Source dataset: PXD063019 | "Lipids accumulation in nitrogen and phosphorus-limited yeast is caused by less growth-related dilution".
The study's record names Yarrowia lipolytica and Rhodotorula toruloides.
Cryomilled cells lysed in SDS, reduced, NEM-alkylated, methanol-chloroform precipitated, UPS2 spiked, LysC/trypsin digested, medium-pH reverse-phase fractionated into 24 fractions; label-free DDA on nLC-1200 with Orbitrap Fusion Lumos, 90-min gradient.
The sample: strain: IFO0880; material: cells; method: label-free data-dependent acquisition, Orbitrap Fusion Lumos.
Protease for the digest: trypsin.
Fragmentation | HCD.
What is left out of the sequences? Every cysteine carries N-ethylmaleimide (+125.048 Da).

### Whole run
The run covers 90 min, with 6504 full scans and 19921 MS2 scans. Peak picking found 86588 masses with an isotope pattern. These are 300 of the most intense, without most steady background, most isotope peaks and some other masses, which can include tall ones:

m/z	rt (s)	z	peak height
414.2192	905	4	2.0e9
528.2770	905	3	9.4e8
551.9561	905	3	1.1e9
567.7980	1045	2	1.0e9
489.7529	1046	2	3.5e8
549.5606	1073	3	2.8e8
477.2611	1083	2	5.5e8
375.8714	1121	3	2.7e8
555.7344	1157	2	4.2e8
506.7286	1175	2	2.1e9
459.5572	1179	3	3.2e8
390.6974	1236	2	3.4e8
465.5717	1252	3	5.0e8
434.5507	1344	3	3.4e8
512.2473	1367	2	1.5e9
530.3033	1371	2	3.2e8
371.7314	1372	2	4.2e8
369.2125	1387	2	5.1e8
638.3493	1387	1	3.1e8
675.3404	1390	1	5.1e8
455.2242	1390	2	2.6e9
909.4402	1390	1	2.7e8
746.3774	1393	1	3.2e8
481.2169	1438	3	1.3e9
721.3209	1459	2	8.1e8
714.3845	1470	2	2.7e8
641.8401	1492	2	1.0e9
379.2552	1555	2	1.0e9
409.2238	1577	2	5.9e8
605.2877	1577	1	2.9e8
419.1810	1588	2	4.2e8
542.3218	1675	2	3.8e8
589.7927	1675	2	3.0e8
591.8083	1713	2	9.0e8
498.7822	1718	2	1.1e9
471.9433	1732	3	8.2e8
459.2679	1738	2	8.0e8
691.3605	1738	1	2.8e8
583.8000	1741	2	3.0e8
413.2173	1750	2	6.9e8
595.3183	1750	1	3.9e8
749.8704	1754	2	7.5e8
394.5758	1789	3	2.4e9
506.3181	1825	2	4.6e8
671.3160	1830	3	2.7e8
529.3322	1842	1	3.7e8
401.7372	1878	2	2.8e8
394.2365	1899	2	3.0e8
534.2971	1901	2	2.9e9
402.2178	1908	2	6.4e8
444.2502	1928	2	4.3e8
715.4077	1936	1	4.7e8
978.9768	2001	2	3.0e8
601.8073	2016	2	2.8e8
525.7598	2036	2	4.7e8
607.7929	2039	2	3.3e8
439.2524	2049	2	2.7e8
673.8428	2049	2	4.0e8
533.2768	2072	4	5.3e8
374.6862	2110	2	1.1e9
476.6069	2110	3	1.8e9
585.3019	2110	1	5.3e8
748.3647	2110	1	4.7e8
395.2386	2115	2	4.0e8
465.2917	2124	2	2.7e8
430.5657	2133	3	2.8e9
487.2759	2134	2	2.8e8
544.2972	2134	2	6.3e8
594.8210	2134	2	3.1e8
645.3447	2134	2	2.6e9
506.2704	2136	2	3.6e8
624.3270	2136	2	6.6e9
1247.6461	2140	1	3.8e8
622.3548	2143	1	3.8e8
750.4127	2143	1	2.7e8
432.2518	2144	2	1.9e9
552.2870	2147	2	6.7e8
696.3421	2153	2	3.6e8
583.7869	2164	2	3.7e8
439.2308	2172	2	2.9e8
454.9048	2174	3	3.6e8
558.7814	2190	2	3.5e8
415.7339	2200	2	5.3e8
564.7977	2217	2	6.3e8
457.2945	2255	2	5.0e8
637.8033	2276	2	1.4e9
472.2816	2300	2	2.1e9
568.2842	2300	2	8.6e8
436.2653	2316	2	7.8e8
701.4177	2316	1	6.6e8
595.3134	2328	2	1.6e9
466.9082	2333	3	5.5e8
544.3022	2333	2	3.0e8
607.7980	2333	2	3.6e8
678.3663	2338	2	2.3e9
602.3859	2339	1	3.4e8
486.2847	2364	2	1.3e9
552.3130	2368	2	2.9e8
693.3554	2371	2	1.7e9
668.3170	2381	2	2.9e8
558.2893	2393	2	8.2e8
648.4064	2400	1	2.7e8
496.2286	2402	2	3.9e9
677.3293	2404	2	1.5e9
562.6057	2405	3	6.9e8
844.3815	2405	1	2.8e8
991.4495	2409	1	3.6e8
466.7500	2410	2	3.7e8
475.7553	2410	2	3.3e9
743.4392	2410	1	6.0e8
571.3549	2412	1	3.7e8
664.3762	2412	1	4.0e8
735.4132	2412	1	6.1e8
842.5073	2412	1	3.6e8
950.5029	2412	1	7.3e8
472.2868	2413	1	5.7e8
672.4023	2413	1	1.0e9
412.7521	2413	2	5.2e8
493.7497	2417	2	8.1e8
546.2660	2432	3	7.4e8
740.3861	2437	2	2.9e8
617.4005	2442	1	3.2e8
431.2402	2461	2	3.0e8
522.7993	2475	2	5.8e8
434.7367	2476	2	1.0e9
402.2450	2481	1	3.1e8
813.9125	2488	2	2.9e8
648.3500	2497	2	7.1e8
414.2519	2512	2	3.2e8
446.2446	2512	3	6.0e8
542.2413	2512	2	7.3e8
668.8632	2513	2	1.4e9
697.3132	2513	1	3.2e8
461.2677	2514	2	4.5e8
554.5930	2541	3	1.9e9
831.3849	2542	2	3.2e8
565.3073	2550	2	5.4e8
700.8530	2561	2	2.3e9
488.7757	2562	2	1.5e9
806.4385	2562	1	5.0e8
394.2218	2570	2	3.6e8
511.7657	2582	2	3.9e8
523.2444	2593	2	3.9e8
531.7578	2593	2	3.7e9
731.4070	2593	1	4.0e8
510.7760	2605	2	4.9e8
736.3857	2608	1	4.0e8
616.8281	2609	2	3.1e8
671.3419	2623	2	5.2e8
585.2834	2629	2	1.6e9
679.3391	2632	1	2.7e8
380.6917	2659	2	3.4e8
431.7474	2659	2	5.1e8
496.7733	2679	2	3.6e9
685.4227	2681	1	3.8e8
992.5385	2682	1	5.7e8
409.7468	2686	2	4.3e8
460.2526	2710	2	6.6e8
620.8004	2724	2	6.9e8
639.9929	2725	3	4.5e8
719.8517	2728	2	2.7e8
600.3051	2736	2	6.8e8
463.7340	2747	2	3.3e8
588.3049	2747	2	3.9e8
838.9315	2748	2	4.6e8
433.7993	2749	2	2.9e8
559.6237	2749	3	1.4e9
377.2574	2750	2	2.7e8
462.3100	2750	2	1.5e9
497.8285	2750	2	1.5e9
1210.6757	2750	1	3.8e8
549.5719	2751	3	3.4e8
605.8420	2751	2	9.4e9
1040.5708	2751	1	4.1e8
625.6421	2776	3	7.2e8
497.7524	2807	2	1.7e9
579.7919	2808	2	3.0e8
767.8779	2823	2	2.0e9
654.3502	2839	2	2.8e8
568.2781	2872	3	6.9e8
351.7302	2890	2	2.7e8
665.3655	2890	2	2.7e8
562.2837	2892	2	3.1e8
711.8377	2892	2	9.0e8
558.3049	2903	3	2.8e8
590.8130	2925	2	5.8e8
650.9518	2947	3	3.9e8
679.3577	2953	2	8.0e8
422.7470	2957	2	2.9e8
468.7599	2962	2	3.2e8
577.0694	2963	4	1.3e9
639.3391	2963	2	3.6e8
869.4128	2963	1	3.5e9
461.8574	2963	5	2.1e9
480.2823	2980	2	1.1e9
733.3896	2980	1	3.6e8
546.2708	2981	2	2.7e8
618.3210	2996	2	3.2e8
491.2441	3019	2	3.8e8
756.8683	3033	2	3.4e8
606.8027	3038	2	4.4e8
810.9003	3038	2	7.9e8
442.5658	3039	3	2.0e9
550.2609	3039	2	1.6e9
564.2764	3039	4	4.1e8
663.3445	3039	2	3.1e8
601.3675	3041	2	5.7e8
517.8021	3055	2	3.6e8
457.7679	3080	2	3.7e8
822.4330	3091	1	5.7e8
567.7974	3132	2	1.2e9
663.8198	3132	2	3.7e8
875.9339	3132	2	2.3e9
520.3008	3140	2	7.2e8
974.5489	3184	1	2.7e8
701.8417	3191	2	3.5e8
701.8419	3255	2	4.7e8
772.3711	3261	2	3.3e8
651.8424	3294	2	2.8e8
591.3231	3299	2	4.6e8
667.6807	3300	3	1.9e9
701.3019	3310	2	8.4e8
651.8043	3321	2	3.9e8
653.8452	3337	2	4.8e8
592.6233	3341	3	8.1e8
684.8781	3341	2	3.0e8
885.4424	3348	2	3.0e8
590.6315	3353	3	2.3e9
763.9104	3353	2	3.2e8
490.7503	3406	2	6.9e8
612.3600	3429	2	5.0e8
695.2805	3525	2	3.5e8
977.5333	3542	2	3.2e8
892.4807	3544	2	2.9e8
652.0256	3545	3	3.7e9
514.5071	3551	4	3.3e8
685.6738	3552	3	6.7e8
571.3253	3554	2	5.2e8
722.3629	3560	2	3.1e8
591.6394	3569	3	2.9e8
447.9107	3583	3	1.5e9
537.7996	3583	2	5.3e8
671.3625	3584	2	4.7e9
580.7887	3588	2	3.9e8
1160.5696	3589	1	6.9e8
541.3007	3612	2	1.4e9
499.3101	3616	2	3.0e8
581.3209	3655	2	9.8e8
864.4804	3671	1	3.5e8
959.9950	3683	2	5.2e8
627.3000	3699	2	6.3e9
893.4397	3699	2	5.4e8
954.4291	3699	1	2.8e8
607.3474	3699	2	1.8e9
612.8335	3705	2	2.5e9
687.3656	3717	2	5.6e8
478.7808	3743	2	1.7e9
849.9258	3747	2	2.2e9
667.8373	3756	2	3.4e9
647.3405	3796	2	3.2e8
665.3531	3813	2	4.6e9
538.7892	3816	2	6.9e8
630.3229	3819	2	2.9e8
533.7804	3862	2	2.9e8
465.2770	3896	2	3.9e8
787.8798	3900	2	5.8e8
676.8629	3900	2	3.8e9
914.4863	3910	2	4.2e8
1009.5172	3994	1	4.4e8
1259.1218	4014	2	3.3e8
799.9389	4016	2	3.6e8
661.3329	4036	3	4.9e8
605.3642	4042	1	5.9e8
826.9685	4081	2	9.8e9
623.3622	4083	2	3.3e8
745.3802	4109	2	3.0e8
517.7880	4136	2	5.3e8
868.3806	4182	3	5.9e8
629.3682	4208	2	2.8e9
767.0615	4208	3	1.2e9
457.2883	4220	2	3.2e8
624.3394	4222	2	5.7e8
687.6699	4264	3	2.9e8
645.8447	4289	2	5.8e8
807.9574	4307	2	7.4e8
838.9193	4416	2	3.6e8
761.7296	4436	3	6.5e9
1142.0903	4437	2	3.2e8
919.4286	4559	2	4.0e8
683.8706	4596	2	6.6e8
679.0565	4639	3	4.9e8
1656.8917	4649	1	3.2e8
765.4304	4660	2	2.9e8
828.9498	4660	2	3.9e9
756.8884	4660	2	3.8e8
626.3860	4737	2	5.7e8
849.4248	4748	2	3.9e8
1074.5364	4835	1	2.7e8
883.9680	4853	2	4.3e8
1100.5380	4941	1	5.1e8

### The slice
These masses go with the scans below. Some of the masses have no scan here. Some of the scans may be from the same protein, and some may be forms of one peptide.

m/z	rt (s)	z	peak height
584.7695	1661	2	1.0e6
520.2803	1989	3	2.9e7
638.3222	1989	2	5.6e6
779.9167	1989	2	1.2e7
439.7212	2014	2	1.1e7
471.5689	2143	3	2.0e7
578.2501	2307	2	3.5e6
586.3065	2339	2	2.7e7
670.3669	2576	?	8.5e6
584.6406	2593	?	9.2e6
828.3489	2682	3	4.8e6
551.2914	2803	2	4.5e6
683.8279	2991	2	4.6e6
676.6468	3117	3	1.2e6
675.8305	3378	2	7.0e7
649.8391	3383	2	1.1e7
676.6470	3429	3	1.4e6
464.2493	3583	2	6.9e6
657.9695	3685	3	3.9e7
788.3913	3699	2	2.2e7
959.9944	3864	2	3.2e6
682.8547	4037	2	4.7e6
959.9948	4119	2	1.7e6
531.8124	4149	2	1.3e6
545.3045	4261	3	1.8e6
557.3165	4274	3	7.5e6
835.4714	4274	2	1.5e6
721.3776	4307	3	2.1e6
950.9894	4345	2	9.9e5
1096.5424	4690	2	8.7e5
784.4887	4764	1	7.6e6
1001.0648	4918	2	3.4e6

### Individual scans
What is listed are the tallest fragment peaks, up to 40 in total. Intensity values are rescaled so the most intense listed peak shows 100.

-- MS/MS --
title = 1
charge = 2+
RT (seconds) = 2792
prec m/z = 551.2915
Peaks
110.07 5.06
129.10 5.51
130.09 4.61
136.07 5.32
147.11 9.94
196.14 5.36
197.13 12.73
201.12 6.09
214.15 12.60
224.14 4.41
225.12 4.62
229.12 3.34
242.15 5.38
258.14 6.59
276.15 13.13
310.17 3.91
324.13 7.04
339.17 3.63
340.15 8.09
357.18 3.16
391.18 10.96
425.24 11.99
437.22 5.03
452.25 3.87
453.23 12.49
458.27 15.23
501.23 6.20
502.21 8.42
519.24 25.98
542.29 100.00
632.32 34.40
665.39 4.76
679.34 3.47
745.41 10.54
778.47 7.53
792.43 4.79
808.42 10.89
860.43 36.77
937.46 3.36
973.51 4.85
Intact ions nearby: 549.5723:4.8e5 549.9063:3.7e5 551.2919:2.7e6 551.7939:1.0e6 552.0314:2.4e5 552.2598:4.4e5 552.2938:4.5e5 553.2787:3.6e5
Putative peptide: QLDLIQDEK, probability 0.99
Source protein: Uncharacterized protein (AAT19DRAFT_14581, A0A2T0A882)
Fragment assignments: precursor-H2O++ at 542.29, y7 at 860.43, y5 at 632.32, y4 at 519.24, y2 at 276.15, a2 at 214.15, b4-NH3 at 453.23, y3 at 391.18, b7-H2O at 808.42, y6 at 745.41, y1 at 147.11, y4-NH3 at 502.21, b3-NH3 at 340.15, y2-H2O at 258.14, y4-H2O at 501.23, int(LD-CO) at 201.12, y1-H2O at 129.10, b2 at 242.15, y8 at 973.51, b2-NH3 at 225.12, y1-NH3 at 130.09, b2-H2O at 224.14, b4-H2O at 452.25, b3-H2O at 339.17, b8-H2O at 937.46, int(LD) at 229.12, b3 at 357.18

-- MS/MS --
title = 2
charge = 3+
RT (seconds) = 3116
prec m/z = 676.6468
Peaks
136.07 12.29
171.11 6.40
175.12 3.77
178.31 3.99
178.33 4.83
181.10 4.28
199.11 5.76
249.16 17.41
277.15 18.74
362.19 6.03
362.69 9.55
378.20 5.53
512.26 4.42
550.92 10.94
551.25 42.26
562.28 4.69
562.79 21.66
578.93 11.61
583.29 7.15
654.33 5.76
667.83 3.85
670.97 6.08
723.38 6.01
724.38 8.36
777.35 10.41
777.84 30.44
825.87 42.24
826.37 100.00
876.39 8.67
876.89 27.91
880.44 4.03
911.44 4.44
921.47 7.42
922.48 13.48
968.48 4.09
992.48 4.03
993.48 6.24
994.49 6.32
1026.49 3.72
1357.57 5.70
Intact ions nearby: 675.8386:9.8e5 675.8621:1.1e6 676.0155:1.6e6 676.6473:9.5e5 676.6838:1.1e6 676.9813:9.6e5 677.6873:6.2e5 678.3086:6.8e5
Putative peptide: IYTPPVDTDDEQAAEHAR, probability 0.99
Source protein: a variant or close relative of RHTO0S24e01178g1_1 (RHTO0S_24e01178g, A0A061BML1)
Fragment assignments: y15++ at 825.87, b2 at 277.15, a2 at 249.16, imm. Y at 136.07, y15+++ at 550.92, y14++ at 777.35, y16++ at 876.39, y5 at 583.29, precursor-NH3+++ at 670.97, y6 at 654.33, y12 at 1357.57, b3 at 378.20, y8 at 911.44, y4 at 512.26, y1 at 175.12

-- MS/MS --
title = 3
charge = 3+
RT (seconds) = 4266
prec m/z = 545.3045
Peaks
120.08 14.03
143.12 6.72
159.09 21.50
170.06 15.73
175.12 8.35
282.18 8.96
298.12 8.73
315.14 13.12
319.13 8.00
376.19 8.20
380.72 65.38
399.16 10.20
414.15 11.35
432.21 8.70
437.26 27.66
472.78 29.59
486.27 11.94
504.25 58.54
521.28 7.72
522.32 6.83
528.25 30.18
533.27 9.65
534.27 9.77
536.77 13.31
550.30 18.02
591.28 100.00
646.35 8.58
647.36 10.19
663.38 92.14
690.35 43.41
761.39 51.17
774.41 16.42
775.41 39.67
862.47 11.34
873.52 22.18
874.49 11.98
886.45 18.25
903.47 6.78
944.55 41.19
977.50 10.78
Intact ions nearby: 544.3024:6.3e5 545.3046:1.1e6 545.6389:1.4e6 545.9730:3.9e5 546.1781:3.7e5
Putative peptide: HLALDLPIAVSGASNR, probability 0.99
Source protein: F-box domain-containing protein (AAT19DRAFT_9710, A0A2T0A0S0)
Fragment assignments: y6 at 591.28, b6 at 663.38, b7++ at 380.72, y5 at 504.25, y8 at 761.39, y7 at 690.35, b9 at 944.55, b9++ at 472.78, b8++ at 437.26, b8 at 873.52, b5 at 550.30, y10++ at 486.27, int(PIA) at 282.18, y1 at 175.12, y3 at 376.19, b10++ at 522.32

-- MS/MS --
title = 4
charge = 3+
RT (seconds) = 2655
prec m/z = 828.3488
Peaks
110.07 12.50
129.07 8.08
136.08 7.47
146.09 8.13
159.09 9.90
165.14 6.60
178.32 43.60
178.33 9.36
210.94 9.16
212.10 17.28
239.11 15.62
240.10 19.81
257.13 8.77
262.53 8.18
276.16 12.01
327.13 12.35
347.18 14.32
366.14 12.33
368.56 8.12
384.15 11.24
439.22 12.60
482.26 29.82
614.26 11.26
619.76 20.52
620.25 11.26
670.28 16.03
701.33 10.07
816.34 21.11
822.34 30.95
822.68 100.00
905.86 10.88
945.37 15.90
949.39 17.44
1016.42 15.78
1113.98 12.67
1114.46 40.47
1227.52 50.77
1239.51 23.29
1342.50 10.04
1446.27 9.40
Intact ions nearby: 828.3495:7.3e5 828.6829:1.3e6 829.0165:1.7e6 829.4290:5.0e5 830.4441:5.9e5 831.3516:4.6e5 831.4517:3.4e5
Putative peptide: QQSGWSTHTQDPNAEDFDYEK, probability 0.90
Source protein: ABC-2 type transporter-domain containing protein (AAT19DRAFT_14911, A0A2T0A989)
Fragment assignments: precursor-NH3+++ at 822.68, y10 at 1227.52, precursor-H2O+++ at 822.34, b11-NH3 at 1239.51, y6 at 816.34, b11-H2O++ at 619.76, b2-NH3 at 240.10, int(PN) at 212.10, y7 at 945.37, y8 at 1016.42, b2-H2O at 239.11, y19++ at 1113.98, y3 at 439.22, imm. H at 110.07, b3-NH3 at 327.13, y2 at 276.16, y10++ at 614.26, b11-NH3++ at 620.25, b4-NH3 at 384.15, imm. W at 159.09, b2 at 257.13, imm. Y at 136.08

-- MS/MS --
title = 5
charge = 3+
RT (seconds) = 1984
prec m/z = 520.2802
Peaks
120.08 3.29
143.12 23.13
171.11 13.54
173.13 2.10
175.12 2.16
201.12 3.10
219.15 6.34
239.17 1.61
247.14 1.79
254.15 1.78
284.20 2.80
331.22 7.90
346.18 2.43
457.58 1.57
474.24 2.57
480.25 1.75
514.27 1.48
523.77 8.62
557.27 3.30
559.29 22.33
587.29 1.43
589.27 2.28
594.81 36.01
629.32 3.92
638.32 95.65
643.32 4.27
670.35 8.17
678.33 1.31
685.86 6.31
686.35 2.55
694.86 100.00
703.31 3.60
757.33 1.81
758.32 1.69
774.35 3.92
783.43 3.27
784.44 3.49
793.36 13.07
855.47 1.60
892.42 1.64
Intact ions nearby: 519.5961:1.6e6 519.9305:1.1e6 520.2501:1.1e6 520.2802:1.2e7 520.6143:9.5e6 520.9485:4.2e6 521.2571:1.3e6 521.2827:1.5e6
Putative peptide: AVLSAASNAAVASDRR, probability 0.99
Source protein: 2-isopropylmalate synthase (FGENESH: predicted gene_7.356, A0A0K3CHY4)
Fragment assignments: y14++ at 694.86, y13++ at 638.32, y12++ at 594.81, a2 at 143.12, y11++ at 559.29, b2 at 171.11, y10++ at 523.77, y2 at 331.22, y14-H2O++ at 685.86, y13-H2O++ at 629.32, int(LS) at 201.12, b3 at 284.20, y6-NH3 at 686.35, y1 at 175.12, int(LS-CO) at 173.13, y9++ at 480.25, y5-NH3 at 587.29

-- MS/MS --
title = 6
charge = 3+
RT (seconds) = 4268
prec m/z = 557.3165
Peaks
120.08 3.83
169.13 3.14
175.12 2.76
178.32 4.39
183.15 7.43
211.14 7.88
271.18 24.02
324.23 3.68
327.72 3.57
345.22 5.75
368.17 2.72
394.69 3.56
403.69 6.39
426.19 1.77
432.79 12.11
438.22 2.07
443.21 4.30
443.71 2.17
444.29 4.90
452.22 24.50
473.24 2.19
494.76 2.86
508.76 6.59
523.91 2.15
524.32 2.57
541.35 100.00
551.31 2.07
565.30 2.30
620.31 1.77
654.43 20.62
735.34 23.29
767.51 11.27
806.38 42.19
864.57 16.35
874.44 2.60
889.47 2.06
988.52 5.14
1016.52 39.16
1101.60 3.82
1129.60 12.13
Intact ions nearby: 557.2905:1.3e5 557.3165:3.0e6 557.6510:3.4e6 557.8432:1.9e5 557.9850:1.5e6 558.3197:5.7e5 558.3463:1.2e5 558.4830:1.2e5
Putative peptide: TRQSFDAPLLPVGLR, probability 0.99
Source protein: RHTO0S01e14730g1_1 (RHTO0S_01e14730g, A0A061AN10)
Fragment assignments: y5 at 541.35, b7 at 806.38, b9 at 1016.52, b8++ at 452.22, y5++ at 271.18, b6 at 735.34, y6 at 654.43, y8 at 864.57, b10 at 1129.60, y8++ at 432.79, y7 at 767.51, int(PL) at 211.14, int(PL-CO) at 183.15, b9++ at 508.76, b7++ at 403.69, y3 at 345.22, a9 at 988.52, y4 at 444.29, b8-H2O++ at 443.21, imm. F at 120.08, a10 at 1101.60, int(PLL) at 324.23, y6++ at 327.72, b7-H2O++ at 394.69, y1 at 175.12, b6++ at 368.17, y5-NH3 at 524.32, b10++ at 565.30, b4 at 473.24, b8-NH3++ at 443.71, precursor-H2O+++ at 551.31, b5 at 620.31

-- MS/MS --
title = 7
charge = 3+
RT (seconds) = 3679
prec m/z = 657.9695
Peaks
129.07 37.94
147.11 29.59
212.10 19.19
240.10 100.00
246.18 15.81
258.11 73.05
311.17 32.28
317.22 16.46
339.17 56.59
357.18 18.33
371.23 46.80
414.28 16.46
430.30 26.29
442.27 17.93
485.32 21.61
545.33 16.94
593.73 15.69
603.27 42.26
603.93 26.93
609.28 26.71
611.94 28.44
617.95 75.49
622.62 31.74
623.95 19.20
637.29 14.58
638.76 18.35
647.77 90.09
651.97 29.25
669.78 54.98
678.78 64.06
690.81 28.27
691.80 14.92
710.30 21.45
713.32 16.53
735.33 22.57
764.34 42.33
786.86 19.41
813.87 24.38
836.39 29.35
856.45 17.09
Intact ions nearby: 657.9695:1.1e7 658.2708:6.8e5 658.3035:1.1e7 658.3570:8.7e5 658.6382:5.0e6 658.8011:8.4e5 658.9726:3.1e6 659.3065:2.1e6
Putative peptide: EQVFGNTQQQTIDLAVK with an iron(III) ion in place of three protons (+52.911 Da) (unlocalised), probability 0.40
Source protein: 2-isopropylmalate synthase (FGENESH: predicted gene_7.356, A0A0K3CHY4), if the peptide is right
Fragment assignments: b2-H2O at 240.10, b2 at 258.11, b3-H2O at 339.17, y1 at 147.11, precursor-H2O+++ at 651.97, y4 at 430.30, b3 at 357.18, y3 at 317.22, y2 at 246.18

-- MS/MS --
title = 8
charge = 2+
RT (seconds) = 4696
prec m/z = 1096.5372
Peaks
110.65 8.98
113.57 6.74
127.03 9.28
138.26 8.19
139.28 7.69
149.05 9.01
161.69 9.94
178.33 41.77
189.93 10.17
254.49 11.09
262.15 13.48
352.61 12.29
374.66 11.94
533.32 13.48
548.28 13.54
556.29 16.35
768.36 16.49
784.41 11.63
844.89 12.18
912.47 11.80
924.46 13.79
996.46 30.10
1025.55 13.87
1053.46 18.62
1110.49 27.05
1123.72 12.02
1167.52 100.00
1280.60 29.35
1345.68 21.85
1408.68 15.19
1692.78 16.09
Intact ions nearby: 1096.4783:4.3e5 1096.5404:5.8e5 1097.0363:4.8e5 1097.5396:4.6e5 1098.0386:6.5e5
Putative peptide: ALELELDQIGGGPMGYGSAASR, probability 0.90
Source protein: RHTO0S24e01178g1_1 (RHTO0S_24e01178g, A0A061BML1)
Fragment assignments: y13 at 1167.52, y10 at 996.46, y14 at 1280.60, y12 at 1110.49, y11 at 1053.46, y8 at 768.36, b5 at 556.29, y15 at 1408.68, b9 at 1025.55, y6 at 548.28, y2 at 262.15, b8 at 912.47, b7 at 784.41

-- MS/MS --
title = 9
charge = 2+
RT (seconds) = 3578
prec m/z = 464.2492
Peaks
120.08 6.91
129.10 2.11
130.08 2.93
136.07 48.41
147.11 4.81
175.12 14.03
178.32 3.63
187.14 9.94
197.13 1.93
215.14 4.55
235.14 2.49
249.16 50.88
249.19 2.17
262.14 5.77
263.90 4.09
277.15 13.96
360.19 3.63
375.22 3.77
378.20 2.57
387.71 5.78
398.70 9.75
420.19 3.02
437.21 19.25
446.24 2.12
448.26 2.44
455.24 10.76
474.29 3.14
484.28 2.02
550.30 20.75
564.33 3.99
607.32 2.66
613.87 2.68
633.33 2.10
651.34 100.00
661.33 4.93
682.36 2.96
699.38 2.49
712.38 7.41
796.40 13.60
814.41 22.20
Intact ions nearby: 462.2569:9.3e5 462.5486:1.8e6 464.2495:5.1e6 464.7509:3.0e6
Putative peptide: LYTLFDR, probability 0.99
Source protein: ABC-2 type transporter-domain containing protein (AAT19DRAFT_14911, A0A2T0A989)
Fragment assignments: y5 at 651.34, a2 at 249.16, imm. Y at 136.07, y6 at 814.41, y4 at 550.30, y3 at 437.21, y1 at 175.12, b2 at 277.15, y6-H2O at 796.40, precursor-H2O++ at 455.24, int(TL-CO) at 187.14, y6-H2O++ at 398.70, imm. F at 120.08, int(TL) at 215.14, b3-H2O at 360.19, y3-NH3 at 420.19, b3 at 378.20, y5-H2O at 633.33, int(TL-H2O) at 197.13

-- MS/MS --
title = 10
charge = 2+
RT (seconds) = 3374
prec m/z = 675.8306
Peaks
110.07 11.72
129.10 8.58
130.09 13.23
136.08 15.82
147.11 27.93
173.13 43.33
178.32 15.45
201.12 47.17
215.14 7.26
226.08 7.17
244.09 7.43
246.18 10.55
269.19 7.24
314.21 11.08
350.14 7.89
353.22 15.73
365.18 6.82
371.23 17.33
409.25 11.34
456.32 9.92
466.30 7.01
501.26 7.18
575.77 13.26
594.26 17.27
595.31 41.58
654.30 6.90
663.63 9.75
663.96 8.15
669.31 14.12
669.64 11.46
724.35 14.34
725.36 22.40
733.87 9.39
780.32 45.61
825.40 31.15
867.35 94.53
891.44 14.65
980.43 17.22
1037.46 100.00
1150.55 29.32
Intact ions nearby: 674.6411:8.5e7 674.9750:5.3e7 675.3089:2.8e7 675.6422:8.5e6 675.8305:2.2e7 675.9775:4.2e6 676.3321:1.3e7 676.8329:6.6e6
Putative peptide: SLLGLSGEGGDSMK, probability 0.99
Source protein: Uncharacterized protein (AAT19DRAFT_14581, A0A2T0A882)
Fragment assignments: y11 at 1037.46, y9 at 867.35, b2 at 201.12, y8 at 780.32, a2 at 173.13, y12 at 1150.55, y1 at 147.11, b4 at 371.23, y6 at 594.26, y10 at 980.43, b4-H2O at 353.22, y12++ at 575.77, y1-NH3 at 130.09, b3 at 314.21, y1-H2O at 129.10, int(GEG) at 244.09, int(GEG-H2O) at 226.08, b5-H2O at 466.30, y3 at 365.18

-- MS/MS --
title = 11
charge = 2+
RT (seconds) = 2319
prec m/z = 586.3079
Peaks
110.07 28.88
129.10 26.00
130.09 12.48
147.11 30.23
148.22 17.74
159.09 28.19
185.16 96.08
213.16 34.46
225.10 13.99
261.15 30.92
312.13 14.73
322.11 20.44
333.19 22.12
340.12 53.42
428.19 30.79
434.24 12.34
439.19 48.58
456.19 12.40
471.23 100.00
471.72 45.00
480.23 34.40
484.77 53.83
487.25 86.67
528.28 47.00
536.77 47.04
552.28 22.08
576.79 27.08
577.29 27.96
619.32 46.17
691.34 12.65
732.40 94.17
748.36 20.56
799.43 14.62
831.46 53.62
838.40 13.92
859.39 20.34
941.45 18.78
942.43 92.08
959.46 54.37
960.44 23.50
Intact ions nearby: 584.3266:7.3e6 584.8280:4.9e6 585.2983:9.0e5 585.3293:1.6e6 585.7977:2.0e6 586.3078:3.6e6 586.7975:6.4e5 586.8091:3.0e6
Putative peptide: no peptide assigned

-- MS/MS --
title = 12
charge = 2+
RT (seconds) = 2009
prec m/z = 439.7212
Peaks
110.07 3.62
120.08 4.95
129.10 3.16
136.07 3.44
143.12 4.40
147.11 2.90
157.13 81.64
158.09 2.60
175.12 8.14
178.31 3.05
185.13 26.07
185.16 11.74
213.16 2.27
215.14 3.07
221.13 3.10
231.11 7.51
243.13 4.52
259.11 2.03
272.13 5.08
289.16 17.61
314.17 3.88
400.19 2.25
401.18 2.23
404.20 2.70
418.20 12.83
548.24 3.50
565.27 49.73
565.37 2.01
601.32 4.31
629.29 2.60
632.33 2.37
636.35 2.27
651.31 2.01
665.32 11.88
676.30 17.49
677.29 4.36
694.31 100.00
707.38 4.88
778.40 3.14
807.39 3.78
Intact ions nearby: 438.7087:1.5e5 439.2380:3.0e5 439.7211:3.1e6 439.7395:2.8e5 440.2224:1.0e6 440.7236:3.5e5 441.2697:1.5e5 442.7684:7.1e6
Putative peptide: ALEFENR, probability 0.95
Source protein: RHTO0S01e14730g1_1 (RHTO0S_01e14730g, A0A061AN10)
Fragment assignments: y5 at 694.31, a2 at 157.13, y4 at 565.27, b2 at 185.13, y2 at 289.16, y5-H2O at 676.30, y3 at 418.20, y1 at 175.12, y2-NH3 at 272.13, imm. F at 120.08, int(LE) at 243.13, y5-NH3 at 677.29, b3 at 314.17, y6 at 807.39, y4-NH3 at 548.24, int(LE-CO) at 215.14, y6++ at 404.20, y1-NH3 at 158.09, y3-H2O at 400.19, y3-NH3 at 401.18

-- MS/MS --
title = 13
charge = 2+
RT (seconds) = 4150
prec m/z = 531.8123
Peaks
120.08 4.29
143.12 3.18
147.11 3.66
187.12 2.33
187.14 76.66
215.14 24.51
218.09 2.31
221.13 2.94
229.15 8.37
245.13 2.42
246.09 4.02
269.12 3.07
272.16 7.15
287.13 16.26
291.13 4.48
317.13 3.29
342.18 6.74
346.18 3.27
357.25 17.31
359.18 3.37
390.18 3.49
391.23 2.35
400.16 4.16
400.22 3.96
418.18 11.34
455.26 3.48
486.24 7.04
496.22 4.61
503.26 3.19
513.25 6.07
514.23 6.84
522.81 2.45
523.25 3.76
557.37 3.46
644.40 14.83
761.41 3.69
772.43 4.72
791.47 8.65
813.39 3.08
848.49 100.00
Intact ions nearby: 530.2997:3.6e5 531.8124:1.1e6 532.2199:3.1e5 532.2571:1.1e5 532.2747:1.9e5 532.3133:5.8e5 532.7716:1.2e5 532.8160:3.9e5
Putative peptide: TLGFSSLPLK, probability 0.95
Source protein: 40S ribosomal protein S17 (YALI1_F19249g, A0A1D8NNG3, Yarrowia lipolytica)
Fragment assignments: y8 at 848.49, a2 at 187.14, b2 at 215.14, y3 at 357.25, y6 at 644.40, y7 at 791.47, b3 at 272.16, imm. F at 120.08, y1 at 147.11, y5 at 557.37, precursor-H2O++ at 522.81

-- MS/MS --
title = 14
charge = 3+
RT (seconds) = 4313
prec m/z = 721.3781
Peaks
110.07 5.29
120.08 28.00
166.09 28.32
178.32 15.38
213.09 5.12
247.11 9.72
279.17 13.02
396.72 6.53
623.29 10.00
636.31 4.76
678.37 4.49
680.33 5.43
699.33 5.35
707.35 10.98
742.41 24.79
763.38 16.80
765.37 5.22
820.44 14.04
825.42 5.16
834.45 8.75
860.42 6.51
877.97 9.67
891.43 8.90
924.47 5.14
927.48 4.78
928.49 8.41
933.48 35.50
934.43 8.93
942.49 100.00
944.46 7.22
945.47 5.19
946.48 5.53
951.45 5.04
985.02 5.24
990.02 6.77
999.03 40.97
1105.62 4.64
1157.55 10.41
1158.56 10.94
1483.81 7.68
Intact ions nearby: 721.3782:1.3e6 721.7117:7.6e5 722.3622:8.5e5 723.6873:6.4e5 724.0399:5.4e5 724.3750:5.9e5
Putative peptide: LAEHGQAILATIHQPSSELF, probability 0.99
Source protein: ABC-2 type transporter-domain containing protein (AAT19DRAFT_14911, A0A2T0A989)
Fragment assignments: b18++ at 942.49, b19++ at 999.03, b18-H2O++ at 933.48, y1 at 166.09, imm. F at 120.08, b14++ at 742.41, b8 at 820.44, y2 at 279.17, b7 at 707.35, y10 at 1158.56, b17++ at 877.97, b16++ at 834.45, b14 at 1483.81, y8 at 944.46, b19-H2O++ at 990.02, imm. H at 110.07, b6 at 636.31, b11 at 1105.62, b13++ at 678.37

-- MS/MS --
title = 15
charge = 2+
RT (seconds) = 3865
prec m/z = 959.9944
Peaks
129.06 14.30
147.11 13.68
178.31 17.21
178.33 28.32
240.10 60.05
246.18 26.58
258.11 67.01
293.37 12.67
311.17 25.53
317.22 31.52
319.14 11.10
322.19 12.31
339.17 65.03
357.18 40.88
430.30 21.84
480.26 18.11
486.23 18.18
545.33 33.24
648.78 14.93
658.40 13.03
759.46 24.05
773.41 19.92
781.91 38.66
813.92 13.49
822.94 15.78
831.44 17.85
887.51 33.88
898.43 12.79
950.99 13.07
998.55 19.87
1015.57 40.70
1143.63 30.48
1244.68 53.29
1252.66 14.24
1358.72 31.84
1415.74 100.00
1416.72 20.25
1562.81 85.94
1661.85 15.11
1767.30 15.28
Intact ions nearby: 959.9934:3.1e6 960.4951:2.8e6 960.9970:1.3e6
Putative peptide: EQVFGNTQQQTIDLAVK, probability 0.99
Source protein: 2-isopropylmalate synthase (FGENESH: predicted gene_7.356, A0A0K3CHY4)
Fragment assignments: y13 at 1415.74, y14 at 1562.81, b2 at 258.11, b3-H2O at 339.17, b2-H2O at 240.10, y11 at 1244.68, b3 at 357.18, y9 at 1015.57, y14++ at 781.91, y8 at 887.51, y5 at 545.33, y12 at 1358.72, y3 at 317.22, y10 at 1143.63, y2 at 246.18, y7 at 759.46, y4 at 430.30, y9-NH3 at 998.55, b4-H2O at 486.23, y15++ at 831.44, y15-NH3++ at 822.94, y1 at 147.11, precursor-H2O++ at 950.99, y6 at 658.40, int(FGN) at 319.14

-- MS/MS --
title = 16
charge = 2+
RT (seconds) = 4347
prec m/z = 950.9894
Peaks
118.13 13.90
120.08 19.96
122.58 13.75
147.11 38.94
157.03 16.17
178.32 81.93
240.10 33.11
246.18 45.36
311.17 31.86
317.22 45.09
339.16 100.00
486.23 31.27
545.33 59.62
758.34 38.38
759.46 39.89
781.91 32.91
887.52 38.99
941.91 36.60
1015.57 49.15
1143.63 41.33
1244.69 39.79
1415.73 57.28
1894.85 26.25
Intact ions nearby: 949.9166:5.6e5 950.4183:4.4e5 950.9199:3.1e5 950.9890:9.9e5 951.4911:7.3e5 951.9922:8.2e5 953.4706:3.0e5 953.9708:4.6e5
Relative to scan 15, the neutral mass is about 18.01 Da lighter. The peaks in common include scan 15's y5, y7, y8, y9, y10, y11, y13 and y14++. Moved by the same mass: scan 15's b2 to 240.10, b3 to 339.16.
Putative peptide: (pyro)-EQVFGNTQQQTIDLAVK, probability 0.75
Source protein: 2-isopropylmalate synthase (FGENESH: predicted gene_7.356, A0A0K3CHY4), if the peptide is right
Fragment assignments: b3 at 339.16, y5 at 545.33, y13 at 1415.73, y9 at 1015.57, y2 at 246.18, y3 at 317.22, y10 at 1143.63, y7 at 759.46, y11 at 1244.69, y8 at 887.52, y1 at 147.11, b7 at 758.34, b2 at 240.10, y14++ at 781.91, a3 at 311.17, b4 at 486.23, imm. F at 120.08

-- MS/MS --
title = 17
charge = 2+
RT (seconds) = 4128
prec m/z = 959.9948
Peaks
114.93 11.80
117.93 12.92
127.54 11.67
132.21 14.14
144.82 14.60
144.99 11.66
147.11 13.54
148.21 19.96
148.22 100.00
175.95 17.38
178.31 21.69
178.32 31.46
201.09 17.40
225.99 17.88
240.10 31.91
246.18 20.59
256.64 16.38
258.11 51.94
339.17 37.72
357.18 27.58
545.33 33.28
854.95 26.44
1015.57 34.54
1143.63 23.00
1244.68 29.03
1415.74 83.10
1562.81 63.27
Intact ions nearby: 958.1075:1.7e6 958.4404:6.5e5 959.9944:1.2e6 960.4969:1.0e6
Same precursor as scan 15, but 4 min later. Recurring here: scan 15's b3, y2, y5, y9, y10, y11, y13 and y14.
Putative peptide: EQVFGNTQQQTIDLAVK, probability 0.99
Source protein: 2-isopropylmalate synthase (FGENESH: predicted gene_7.356, A0A0K3CHY4)
Fragment assignments: y13 at 1415.74, y14 at 1562.81, b2 at 258.11, b3-H2O at 339.17, y9 at 1015.57, y5 at 545.33, b2-H2O at 240.10, y11 at 1244.68, b3 at 357.18, y10 at 1143.63, y2 at 246.18

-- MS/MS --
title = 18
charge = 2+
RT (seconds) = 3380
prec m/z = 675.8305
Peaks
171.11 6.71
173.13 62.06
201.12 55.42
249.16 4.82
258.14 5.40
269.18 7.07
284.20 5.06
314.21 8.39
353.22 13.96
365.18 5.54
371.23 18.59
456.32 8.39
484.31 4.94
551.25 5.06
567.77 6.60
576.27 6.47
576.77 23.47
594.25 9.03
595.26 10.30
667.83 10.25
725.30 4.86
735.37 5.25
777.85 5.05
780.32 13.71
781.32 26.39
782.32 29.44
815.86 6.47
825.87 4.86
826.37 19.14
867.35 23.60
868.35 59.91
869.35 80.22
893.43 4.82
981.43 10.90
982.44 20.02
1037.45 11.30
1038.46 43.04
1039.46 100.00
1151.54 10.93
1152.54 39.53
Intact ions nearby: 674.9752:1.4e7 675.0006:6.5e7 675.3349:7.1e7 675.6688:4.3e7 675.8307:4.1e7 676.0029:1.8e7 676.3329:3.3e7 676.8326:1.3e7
Same precursor as scan 10 and at about the same time. Recurring here: scan 10's b2, b3, b4, y3, y6, y8, y9 and y11.
Putative peptide: SLLGLSGEGGDSMK, probability 0.99
Source protein: Uncharacterized protein (AAT19DRAFT_14581, A0A2T0A882)
Fragment assignments: a2 at 173.13, b2 at 201.12, y9 at 867.35, b4 at 371.23, b4-H2O at 353.22, y8 at 780.32, y11 at 1037.45, y6 at 594.25, b3 at 314.21, a5 at 456.32, y3 at 365.18, int(GLS) at 258.14, int(LLG) at 284.20, b5 at 484.31

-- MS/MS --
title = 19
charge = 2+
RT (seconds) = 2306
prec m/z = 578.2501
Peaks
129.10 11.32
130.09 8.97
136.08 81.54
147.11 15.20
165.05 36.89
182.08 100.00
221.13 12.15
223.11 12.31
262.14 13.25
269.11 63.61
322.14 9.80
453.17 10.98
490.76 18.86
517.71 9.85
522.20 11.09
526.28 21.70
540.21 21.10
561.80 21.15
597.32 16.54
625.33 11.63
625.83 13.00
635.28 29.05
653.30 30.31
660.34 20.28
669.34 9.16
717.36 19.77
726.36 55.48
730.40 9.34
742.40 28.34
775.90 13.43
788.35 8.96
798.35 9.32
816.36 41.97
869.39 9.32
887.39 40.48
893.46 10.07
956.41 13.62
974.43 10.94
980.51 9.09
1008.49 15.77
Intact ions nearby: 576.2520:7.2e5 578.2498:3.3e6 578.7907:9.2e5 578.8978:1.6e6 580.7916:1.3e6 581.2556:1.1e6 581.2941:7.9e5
Putative peptide: ADHESIYASY, probability 0.99
Source protein: RHTO0S19e00276g1_1 (RHTO0S_19e00276g, A0A061BNI5)
Fragment assignments: y1 at 182.08, imm. Y at 136.08, y2 at 269.11, b7 at 816.36, b8 at 887.39, b6 at 653.30, b6-H2O at 635.28, b5 at 540.21, b9-H2O at 956.41, b5-H2O at 522.20, b4 at 453.17, b9 at 974.43, y3-H2O at 322.14, b7-H2O at 798.35, b8-H2O at 869.39

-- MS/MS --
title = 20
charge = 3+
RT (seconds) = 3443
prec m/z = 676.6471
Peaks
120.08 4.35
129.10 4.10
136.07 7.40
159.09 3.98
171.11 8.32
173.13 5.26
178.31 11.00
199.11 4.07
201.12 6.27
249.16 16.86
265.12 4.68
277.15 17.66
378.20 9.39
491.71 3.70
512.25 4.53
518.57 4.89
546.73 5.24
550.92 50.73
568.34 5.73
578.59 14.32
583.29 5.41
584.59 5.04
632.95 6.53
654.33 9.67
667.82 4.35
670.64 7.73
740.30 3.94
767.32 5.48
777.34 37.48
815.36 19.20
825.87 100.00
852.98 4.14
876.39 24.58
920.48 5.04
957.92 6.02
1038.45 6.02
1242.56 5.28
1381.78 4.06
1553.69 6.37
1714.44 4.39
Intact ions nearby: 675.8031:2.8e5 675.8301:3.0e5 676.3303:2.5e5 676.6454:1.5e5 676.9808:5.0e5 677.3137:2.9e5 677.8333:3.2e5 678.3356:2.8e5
The same precursor as scan 2, but 5 min later. Shared peaks include that scan's b3, y4, y5, y6, y14++, y15++, y15+++ and y16++.
Putative peptide: IYTPPVDTDDEQAAEHAR, probability 0.90
Source protein: a variant or close relative of RHTO0S24e01178g1_1 (RHTO0S_24e01178g, A0A061BML1)
Fragment assignments: y15++ at 825.87, y15+++ at 550.92, y14++ at 777.34, y16++ at 876.39, b2 at 277.15, a2 at 249.16, y6 at 654.33, b3 at 378.20, int(TP-CO) at 171.11, precursor-H2O+++ at 670.64, imm. Y at 136.07, y14 at 1553.69, y17++ at 957.92, y5 at 583.29, y16+++ at 584.59, int(YT) at 265.12, y4 at 512.25, int(TP) at 199.11

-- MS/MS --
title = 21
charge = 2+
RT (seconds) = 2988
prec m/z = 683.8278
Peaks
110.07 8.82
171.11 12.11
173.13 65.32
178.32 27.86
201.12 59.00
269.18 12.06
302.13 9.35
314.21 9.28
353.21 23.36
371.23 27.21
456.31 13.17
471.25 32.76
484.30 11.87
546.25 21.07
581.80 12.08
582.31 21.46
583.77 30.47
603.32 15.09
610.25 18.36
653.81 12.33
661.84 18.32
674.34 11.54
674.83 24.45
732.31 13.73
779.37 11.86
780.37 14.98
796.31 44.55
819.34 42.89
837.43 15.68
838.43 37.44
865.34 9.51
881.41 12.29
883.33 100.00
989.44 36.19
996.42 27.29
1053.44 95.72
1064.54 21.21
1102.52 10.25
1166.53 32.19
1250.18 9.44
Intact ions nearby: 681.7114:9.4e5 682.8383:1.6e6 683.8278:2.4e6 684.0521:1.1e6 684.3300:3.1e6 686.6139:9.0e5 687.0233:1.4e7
Against scan 10, this peptide measures about 15.99 Da heavier. Recurring here: that scan's b2, b3 and b4. Moved by the same mass: that scan's y6 to 610.25, y8 to 796.31, y9 to 883.33, y10 to 996.42, y11 to 1053.44.
Putative peptide: SLLGLSGEGGDSM(ox)K, probability 0.90
Source protein: Uncharacterized protein (AAT19DRAFT_14581, A0A2T0A882)
Fragment assignments: y9 at 883.33, y11 at 1053.44, a2 at 173.13, b2 at 201.12, y8 at 796.31, y9-CH4SO at 819.34, y11-CH4SO at 989.44, y12 at 1166.53, y12++ at 583.77, y10 at 996.42, b4 at 371.23, precursor-H2O++ at 674.83, b4-H2O at 353.21, y6-CH4SO at 546.25, y6 at 610.25, y8-CH4SO at 732.31, a5 at 456.31, int(LG) at 171.11, b5 at 484.30, y9-H2O at 865.34, b3 at 314.21

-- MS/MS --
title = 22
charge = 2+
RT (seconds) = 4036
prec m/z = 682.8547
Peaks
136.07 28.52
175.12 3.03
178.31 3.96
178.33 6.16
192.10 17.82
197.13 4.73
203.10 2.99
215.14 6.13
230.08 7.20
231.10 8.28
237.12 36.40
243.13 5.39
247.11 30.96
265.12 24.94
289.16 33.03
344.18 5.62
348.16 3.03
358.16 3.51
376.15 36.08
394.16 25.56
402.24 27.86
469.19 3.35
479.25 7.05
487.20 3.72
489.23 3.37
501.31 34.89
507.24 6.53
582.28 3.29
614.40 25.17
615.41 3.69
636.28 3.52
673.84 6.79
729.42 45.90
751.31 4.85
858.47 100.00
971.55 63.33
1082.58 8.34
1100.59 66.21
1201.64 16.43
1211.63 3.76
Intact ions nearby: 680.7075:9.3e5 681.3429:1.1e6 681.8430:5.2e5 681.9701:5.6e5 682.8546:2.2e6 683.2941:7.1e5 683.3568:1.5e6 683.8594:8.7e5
Putative peptide: YTEIEDIVIGGR, probability 0.99
Source protein: 2-isopropylmalate synthase (FGENESH: predicted gene_7.356, A0A0K3CHY4)
Fragment assignments: y8 at 858.47, y10 at 1100.59, y9 at 971.55, y7 at 729.42, a2 at 237.12, b3-H2O at 376.15, y5 at 501.31, y3 at 289.16, b2-H2O at 247.11, imm. Y at 136.07, y4 at 402.24, b3 at 394.16, y6 at 614.40, b2 at 265.12, y11 at 1201.64, y10-H2O at 1082.58, int(TE) at 231.10, a4 at 479.25, precursor-H2O++ at 673.84, b4 at 507.24, int(EI-CO) at 215.14, int(TEI) at 344.18, int(EI) at 243.13, b6 at 751.31, int(EIED) at 487.20, b5 at 636.28, int(IED) at 358.16, b4-H2O at 489.23, y1 at 175.12, int(TE-CO) at 203.10

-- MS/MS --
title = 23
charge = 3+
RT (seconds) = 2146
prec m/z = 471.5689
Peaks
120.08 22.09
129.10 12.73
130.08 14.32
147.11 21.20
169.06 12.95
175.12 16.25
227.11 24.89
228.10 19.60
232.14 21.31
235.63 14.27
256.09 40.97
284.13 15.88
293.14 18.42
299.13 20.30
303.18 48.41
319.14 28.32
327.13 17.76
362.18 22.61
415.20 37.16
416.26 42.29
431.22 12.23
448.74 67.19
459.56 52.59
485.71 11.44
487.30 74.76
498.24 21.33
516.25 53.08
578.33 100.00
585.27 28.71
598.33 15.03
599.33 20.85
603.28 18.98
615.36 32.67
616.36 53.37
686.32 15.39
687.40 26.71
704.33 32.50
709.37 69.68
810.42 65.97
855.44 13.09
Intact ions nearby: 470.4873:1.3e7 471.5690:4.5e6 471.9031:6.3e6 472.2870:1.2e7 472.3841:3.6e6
Putative peptide: no confident match

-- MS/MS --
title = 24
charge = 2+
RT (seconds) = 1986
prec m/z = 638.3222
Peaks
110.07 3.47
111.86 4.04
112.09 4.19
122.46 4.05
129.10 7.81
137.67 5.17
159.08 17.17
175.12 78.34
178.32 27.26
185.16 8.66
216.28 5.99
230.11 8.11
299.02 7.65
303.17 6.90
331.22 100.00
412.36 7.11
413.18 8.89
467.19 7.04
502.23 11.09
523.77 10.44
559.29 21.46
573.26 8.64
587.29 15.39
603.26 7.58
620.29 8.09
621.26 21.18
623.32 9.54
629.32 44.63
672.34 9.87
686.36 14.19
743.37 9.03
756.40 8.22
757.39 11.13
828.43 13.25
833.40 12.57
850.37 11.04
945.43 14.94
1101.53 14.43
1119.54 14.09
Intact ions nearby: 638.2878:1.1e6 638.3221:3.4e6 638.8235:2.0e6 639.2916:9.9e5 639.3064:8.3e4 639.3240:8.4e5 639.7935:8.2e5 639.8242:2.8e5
Against scan 5, the neutral mass is about 283.19 Da lighter. The two peak together, so the shorter may have broken off the longer in the ion source. Shared peaks include that scan's y1, y2, y10++ and y11++.
Putative peptide: SAASNAAVASDRR, probability 0.99
Source protein: 2-isopropylmalate synthase (FGENESH: predicted gene_7.356, A0A0K3CHY4)
Fragment assignments: y2 at 331.22, y1 at 175.12, precursor-H2O++ at 629.32, y11++ at 559.29, b2 at 159.08, y5-NH3 at 587.29, b11 at 945.43, b12 at 1101.53, y6-NH3 at 686.36, y8-NH3 at 828.43, y7-NH3 at 757.39, b6 at 502.23, y10++ at 523.77, b8 at 672.34, b9 at 743.37, b5-H2O at 413.18, b7 at 573.26, y7-H2O at 756.40, b3 at 230.11, imm. R-NH3 at 112.09

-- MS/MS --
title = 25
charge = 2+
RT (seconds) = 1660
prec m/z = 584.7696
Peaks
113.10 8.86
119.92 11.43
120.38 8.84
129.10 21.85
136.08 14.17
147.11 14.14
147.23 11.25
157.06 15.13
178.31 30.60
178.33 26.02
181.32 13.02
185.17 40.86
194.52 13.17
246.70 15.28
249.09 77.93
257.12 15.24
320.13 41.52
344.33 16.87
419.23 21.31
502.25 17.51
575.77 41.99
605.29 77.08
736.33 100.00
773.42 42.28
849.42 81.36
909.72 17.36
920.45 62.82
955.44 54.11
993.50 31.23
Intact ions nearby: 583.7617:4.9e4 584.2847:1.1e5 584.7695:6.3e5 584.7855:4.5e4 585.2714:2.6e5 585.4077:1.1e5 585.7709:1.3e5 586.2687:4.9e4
Putative peptide: M(ox)TALMGESGAGK, probability 0.99
Source protein: ABC-2 type transporter-domain containing protein (AAT19DRAFT_14911, A0A2T0A989)
Fragment assignments: y8 at 736.33, y9 at 849.42, b2 at 249.09, y7 at 605.29, y10 at 920.45, precursor-H2O++ at 575.77, b3 at 320.13, y1-H2O at 129.10, y5 at 419.23, y11-H2O++ at 502.25, y1 at 147.11

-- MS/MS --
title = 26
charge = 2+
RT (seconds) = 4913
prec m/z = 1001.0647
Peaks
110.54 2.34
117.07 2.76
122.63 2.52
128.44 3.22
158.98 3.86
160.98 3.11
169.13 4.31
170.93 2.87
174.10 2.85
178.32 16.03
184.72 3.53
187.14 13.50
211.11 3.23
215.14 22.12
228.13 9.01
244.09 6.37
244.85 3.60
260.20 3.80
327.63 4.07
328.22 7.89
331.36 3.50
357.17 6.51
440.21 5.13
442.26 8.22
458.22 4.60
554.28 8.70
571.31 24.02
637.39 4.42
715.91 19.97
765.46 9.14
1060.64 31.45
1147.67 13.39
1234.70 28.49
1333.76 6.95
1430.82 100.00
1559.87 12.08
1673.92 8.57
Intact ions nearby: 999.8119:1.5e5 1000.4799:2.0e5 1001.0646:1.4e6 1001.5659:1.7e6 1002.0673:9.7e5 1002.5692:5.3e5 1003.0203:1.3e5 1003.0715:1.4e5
Putative peptide: TLLNEPVSSPVVQTLYLK, probability 0.99
Source protein: RHTO0S09e02278g1_1 (RHTO0S_09e02278g, A0A061B490)
Fragment assignments: y13 at 1430.82, y9 at 1060.64, y11 at 1234.70, b5 at 571.31, b2 at 215.14, y13++ at 715.91, a2 at 187.14, y10 at 1147.67, y14 at 1559.87, y6 at 765.46, int(LN) at 228.13, b5-NH3 at 554.28, y15 at 1673.92, b4 at 442.26, b3 at 328.22, y12 at 1333.76, int(LNE) at 357.17, int(NE) at 244.09, y5 at 637.39, y2 at 260.20

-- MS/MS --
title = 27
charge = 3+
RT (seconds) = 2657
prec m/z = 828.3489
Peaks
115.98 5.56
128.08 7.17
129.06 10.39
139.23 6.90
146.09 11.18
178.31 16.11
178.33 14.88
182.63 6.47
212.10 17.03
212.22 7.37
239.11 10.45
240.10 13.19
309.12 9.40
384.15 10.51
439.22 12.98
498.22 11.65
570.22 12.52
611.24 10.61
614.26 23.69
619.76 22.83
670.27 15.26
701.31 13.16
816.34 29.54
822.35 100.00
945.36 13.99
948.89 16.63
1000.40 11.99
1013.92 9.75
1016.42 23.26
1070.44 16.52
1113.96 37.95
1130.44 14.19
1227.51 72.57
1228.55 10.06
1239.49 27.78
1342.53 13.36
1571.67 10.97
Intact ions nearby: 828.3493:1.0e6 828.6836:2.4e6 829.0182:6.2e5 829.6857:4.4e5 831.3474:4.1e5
The same precursor as scan 4 and at about the same time. Shared peaks include that scan's y3, y6, y8, y10, y10++ and y19++.
Putative peptide: QQSGWSTHTQDPNAEDFDYEK, probability 0.99
Source protein: ABC-2 type transporter-domain containing protein (AAT19DRAFT_14911, A0A2T0A989)
Fragment assignments: precursor-H2O+++ at 822.35, y10 at 1227.51, y19++ at 1113.96, y6 at 816.34, b11-NH3 at 1239.49, y10++ at 614.26, y8 at 1016.42, b11-H2O++ at 619.76, int(PN) at 212.10, y16++ at 948.89, y18++ at 1070.44, y11 at 1342.53, b2-NH3 at 240.10, y5 at 701.31, y3 at 439.22, b5-NH3 at 570.22, b9-H2O++ at 498.22, b4-NH3 at 384.15, b2-H2O at 239.11, b18-H2O++ at 1013.92

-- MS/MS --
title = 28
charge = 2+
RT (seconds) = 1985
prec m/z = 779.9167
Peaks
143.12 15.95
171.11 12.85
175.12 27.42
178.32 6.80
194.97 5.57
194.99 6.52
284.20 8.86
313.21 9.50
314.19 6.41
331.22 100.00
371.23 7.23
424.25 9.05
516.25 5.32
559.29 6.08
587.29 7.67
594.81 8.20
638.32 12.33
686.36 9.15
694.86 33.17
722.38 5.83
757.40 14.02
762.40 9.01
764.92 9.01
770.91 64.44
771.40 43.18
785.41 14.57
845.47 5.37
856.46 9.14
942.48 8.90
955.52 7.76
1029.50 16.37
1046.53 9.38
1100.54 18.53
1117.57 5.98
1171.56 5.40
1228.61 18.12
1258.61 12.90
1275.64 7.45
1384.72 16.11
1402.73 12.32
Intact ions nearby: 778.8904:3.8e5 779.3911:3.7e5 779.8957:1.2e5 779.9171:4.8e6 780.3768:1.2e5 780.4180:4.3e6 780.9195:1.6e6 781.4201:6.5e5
The same neutral mass as scan 5, at another charge and at about the same time. Recurring here: scan 5's b2, b3, y1, y2, y11++, y12++, y13++ and y14++.
Putative peptide: AVLSAASNAAVASDRR, probability 0.99
Source protein: 2-isopropylmalate synthase (FGENESH: predicted gene_7.356, A0A0K3CHY4)
Fragment assignments: y2 at 331.22, precursor-H2O++ at 770.91, precursor-NH3++ at 771.40, y14++ at 694.86, y1 at 175.12, y11-NH3 at 1100.54, b14 at 1228.61, y10-NH3 at 1029.50, b15 at 1384.72, a2 at 143.12, b9 at 785.41, y7-NH3 at 757.40, y13-NH3 at 1258.61, b2 at 171.11, y13++ at 638.32, y2-H2O at 313.21, y10 at 1046.53, y6-NH3 at 686.36, b10 at 856.46, b5-H2O at 424.25, y9-NH3 at 942.48, b3 at 284.20, y12++ at 594.81, b11 at 955.52, y5-NH3 at 587.29, y13 at 1275.64, b4 at 371.23, y2-NH3 at 314.19, y11++ at 559.29, y11 at 1117.57, y8 at 845.47, y4-NH3 at 516.25

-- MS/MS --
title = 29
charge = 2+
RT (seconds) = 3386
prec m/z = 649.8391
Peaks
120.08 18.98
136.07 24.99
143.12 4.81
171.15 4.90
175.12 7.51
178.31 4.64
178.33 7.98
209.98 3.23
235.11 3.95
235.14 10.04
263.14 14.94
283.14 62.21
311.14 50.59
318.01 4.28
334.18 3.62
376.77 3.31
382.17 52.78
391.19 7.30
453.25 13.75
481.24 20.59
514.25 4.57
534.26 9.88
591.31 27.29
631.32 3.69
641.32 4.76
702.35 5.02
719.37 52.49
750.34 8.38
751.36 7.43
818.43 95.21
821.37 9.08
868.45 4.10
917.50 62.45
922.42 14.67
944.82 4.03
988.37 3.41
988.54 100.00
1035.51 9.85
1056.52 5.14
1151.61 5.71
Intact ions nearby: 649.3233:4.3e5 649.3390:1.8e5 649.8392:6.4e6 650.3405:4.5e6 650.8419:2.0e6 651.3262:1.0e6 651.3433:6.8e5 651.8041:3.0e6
Putative peptide: FYAVVQSISER, probability 0.99
Source protein: 2-isopropylmalate synthase (FGENESH: predicted gene_7.356, A0A0K3CHY4)
Fragment assignments: y9 at 988.54, y7 at 818.43, y8 at 917.50, a2 at 283.14, b3 at 382.17, y6 at 719.37, b2 at 311.14, y5 at 591.31, imm. Y at 136.07, b4 at 481.24, imm. F at 120.08, a4 at 453.25, y1 at 175.12, y3 at 391.19, y10 at 1151.61, y6-NH3 at 702.35, precursor-NH3++ at 641.32, int(YA) at 235.11, int(YAV) at 334.18

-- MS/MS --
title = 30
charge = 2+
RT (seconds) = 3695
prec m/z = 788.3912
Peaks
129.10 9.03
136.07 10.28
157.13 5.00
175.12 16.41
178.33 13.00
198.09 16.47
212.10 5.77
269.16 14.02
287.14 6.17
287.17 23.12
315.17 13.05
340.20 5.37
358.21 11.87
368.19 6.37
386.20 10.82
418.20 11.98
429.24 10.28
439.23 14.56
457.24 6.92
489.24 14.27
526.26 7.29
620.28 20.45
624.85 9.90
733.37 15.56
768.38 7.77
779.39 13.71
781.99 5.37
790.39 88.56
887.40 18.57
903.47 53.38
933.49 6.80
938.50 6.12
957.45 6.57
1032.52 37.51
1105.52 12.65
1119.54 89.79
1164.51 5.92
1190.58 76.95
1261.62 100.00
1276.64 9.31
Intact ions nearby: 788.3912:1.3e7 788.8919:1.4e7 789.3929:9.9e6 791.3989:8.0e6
Putative peptide: GTGVAASELGLMAGADR, probability 0.99
Source protein: 2-isopropylmalate synthase (FGENESH: predicted gene_7.356, A0A0K3CHY4)
Fragment assignments: y13 at 1261.62, y11 at 1119.54, y8 at 790.39, y12 at 1190.58, y9 at 903.47, y10 at 1032.52, a4 at 287.17, y6 at 620.28, b3-H2O at 198.09, y1 at 175.12, y7 at 733.37, b6-H2O at 439.23, y5 at 489.24, precursor-H2O++ at 779.39, b4 at 315.17, y4 at 418.20, a5 at 358.21, b5 at 386.20, a6 at 429.24, b9-H2O at 768.38, b7-H2O at 526.26, b6 at 457.24, b5-H2O at 368.19, b11-H2O at 938.50

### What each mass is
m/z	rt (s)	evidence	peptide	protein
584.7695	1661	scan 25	M(ox)TALMGESGAGK	ABC-2 type transporter-domain containing protein (A0A2T0A989)
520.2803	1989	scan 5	AVLSAASNAAVASDRR	2-isopropylmalate synthase (A0A0K3CHY4)
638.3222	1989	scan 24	SAASNAAVASDRR	2-isopropylmalate synthase (A0A0K3CHY4)
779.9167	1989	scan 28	AVLSAASNAAVASDRR	2-isopropylmalate synthase (A0A0K3CHY4)
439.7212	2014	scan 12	ALEFENR	RHTO0S01e14730g1_1 (A0A061AN10)
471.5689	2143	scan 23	no label	-
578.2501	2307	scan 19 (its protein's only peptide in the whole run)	ADHESIYASY	RHTO0S19e00276g1_1 (A0A061BNI5) (rests on one peptide)
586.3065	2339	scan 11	no label	-
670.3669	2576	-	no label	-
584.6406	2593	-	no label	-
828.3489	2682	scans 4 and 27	QQSGWSTHTQDPNAEDFDYEK	ABC-2 type transporter-domain containing protein (A0A2T0A989)
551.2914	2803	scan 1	QLDLIQDEK	Uncharacterized protein (A0A2T0A882)
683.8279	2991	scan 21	SLLGLSGEGGDSM(ox)K	Uncharacterized protein (A0A2T0A882)
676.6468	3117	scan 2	IYTPPVDTDDEQAAEHAR	a variant or close relative of RHTO0S24e01178g1_1 (A0A061BML1)
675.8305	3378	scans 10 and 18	SLLGLSGEGGDSMK	Uncharacterized protein (A0A2T0A882)
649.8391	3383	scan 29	FYAVVQSISER	2-isopropylmalate synthase (A0A0K3CHY4)
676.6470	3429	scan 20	IYTPPVDTDDEQAAEHAR	a variant or close relative of RHTO0S24e01178g1_1 (A0A061BML1)
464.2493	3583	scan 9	LYTLFDR	ABC-2 type transporter-domain containing protein (A0A2T0A989)
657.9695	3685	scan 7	EQVFGNTQQQTIDLAVK, carrying an iron(III) ion in place of three protons (+52.911 Da) at an undetermined site (only a guess)	2-isopropylmalate synthase (A0A0K3CHY4), if the peptide is right
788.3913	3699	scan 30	GTGVAASELGLMAGADR	2-isopropylmalate synthase (A0A0K3CHY4)
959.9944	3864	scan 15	EQVFGNTQQQTIDLAVK	2-isopropylmalate synthase (A0A0K3CHY4)
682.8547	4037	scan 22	YTEIEDIVIGGR	2-isopropylmalate synthase (A0A0K3CHY4)
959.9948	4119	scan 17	EQVFGNTQQQTIDLAVK	2-isopropylmalate synthase (A0A0K3CHY4)
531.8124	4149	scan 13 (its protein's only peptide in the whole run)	TLGFSSLPLK	40S ribosomal protein S17 (A0A1D8NNG3) (rests on one peptide)
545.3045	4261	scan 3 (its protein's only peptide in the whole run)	HLALDLPIAVSGASNR	F-box domain-containing protein (A0A2T0A0S0) (rests on one peptide)
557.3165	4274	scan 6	TRQSFDAPLLPVGLR	RHTO0S01e14730g1_1 (A0A061AN10)
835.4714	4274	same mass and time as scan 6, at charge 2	TRQSFDAPLLPVGLR	RHTO0S01e14730g1_1 (A0A061AN10)
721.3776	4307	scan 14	LAEHGQAILATIHQPSSELF	ABC-2 type transporter-domain containing protein (A0A2T0A989)
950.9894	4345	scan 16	(pyro)-EQVFGNTQQQTIDLAVK (uncertain)	2-isopropylmalate synthase (A0A0K3CHY4), if the peptide is right
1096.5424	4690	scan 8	ALELELDQIGGGPMGYGSAASR	RHTO0S24e01178g1_1 (A0A061BML1)
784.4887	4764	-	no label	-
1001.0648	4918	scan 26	TLLNEPVSSPVVQTLYLK	RHTO0S09e02278g1_1 (A0A061B490)

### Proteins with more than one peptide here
- Scans 1, 10, 18 and 21: 2 peptides of Uncharacterized protein (AAT19DRAFT_14581, A0A2T0A882). These scans cover residues 550-563 and 597-605 of its 886 residues.
- Scans 2, 8 and 20: 2 peptides of RHTO0S24e01178g1_1 (RHTO0S_24e01178g, A0A061BML1) or of its close relatives.
- Scans 4, 9, 14, 25 and 27: 4 peptides of ABC-2 type transporter-domain containing protein (AAT19DRAFT_14911, A0A2T0A989). These scans cover residues 148-168, 431-437, 949-960 and 1105-1124 of its 1590 residues.
- Scans 5, 15, 17, 22, 24, 28, 29 and 30: 6 peptides of 2-isopropylmalate synthase (FGENESH: predicted gene_7.356, A0A0K3CHY4). These scans cover residues 164-180, 285-301, 443-453 and 586-613 of its 614 residues. Scans 7 and 16 may belong here too.
- Scans 6 and 12: 2 peptides of RHTO0S01e14730g1_1 (RHTO0S_01e14730g, A0A061AN10). These scans cover residues 81-95 and 373-379 of its 447 residues.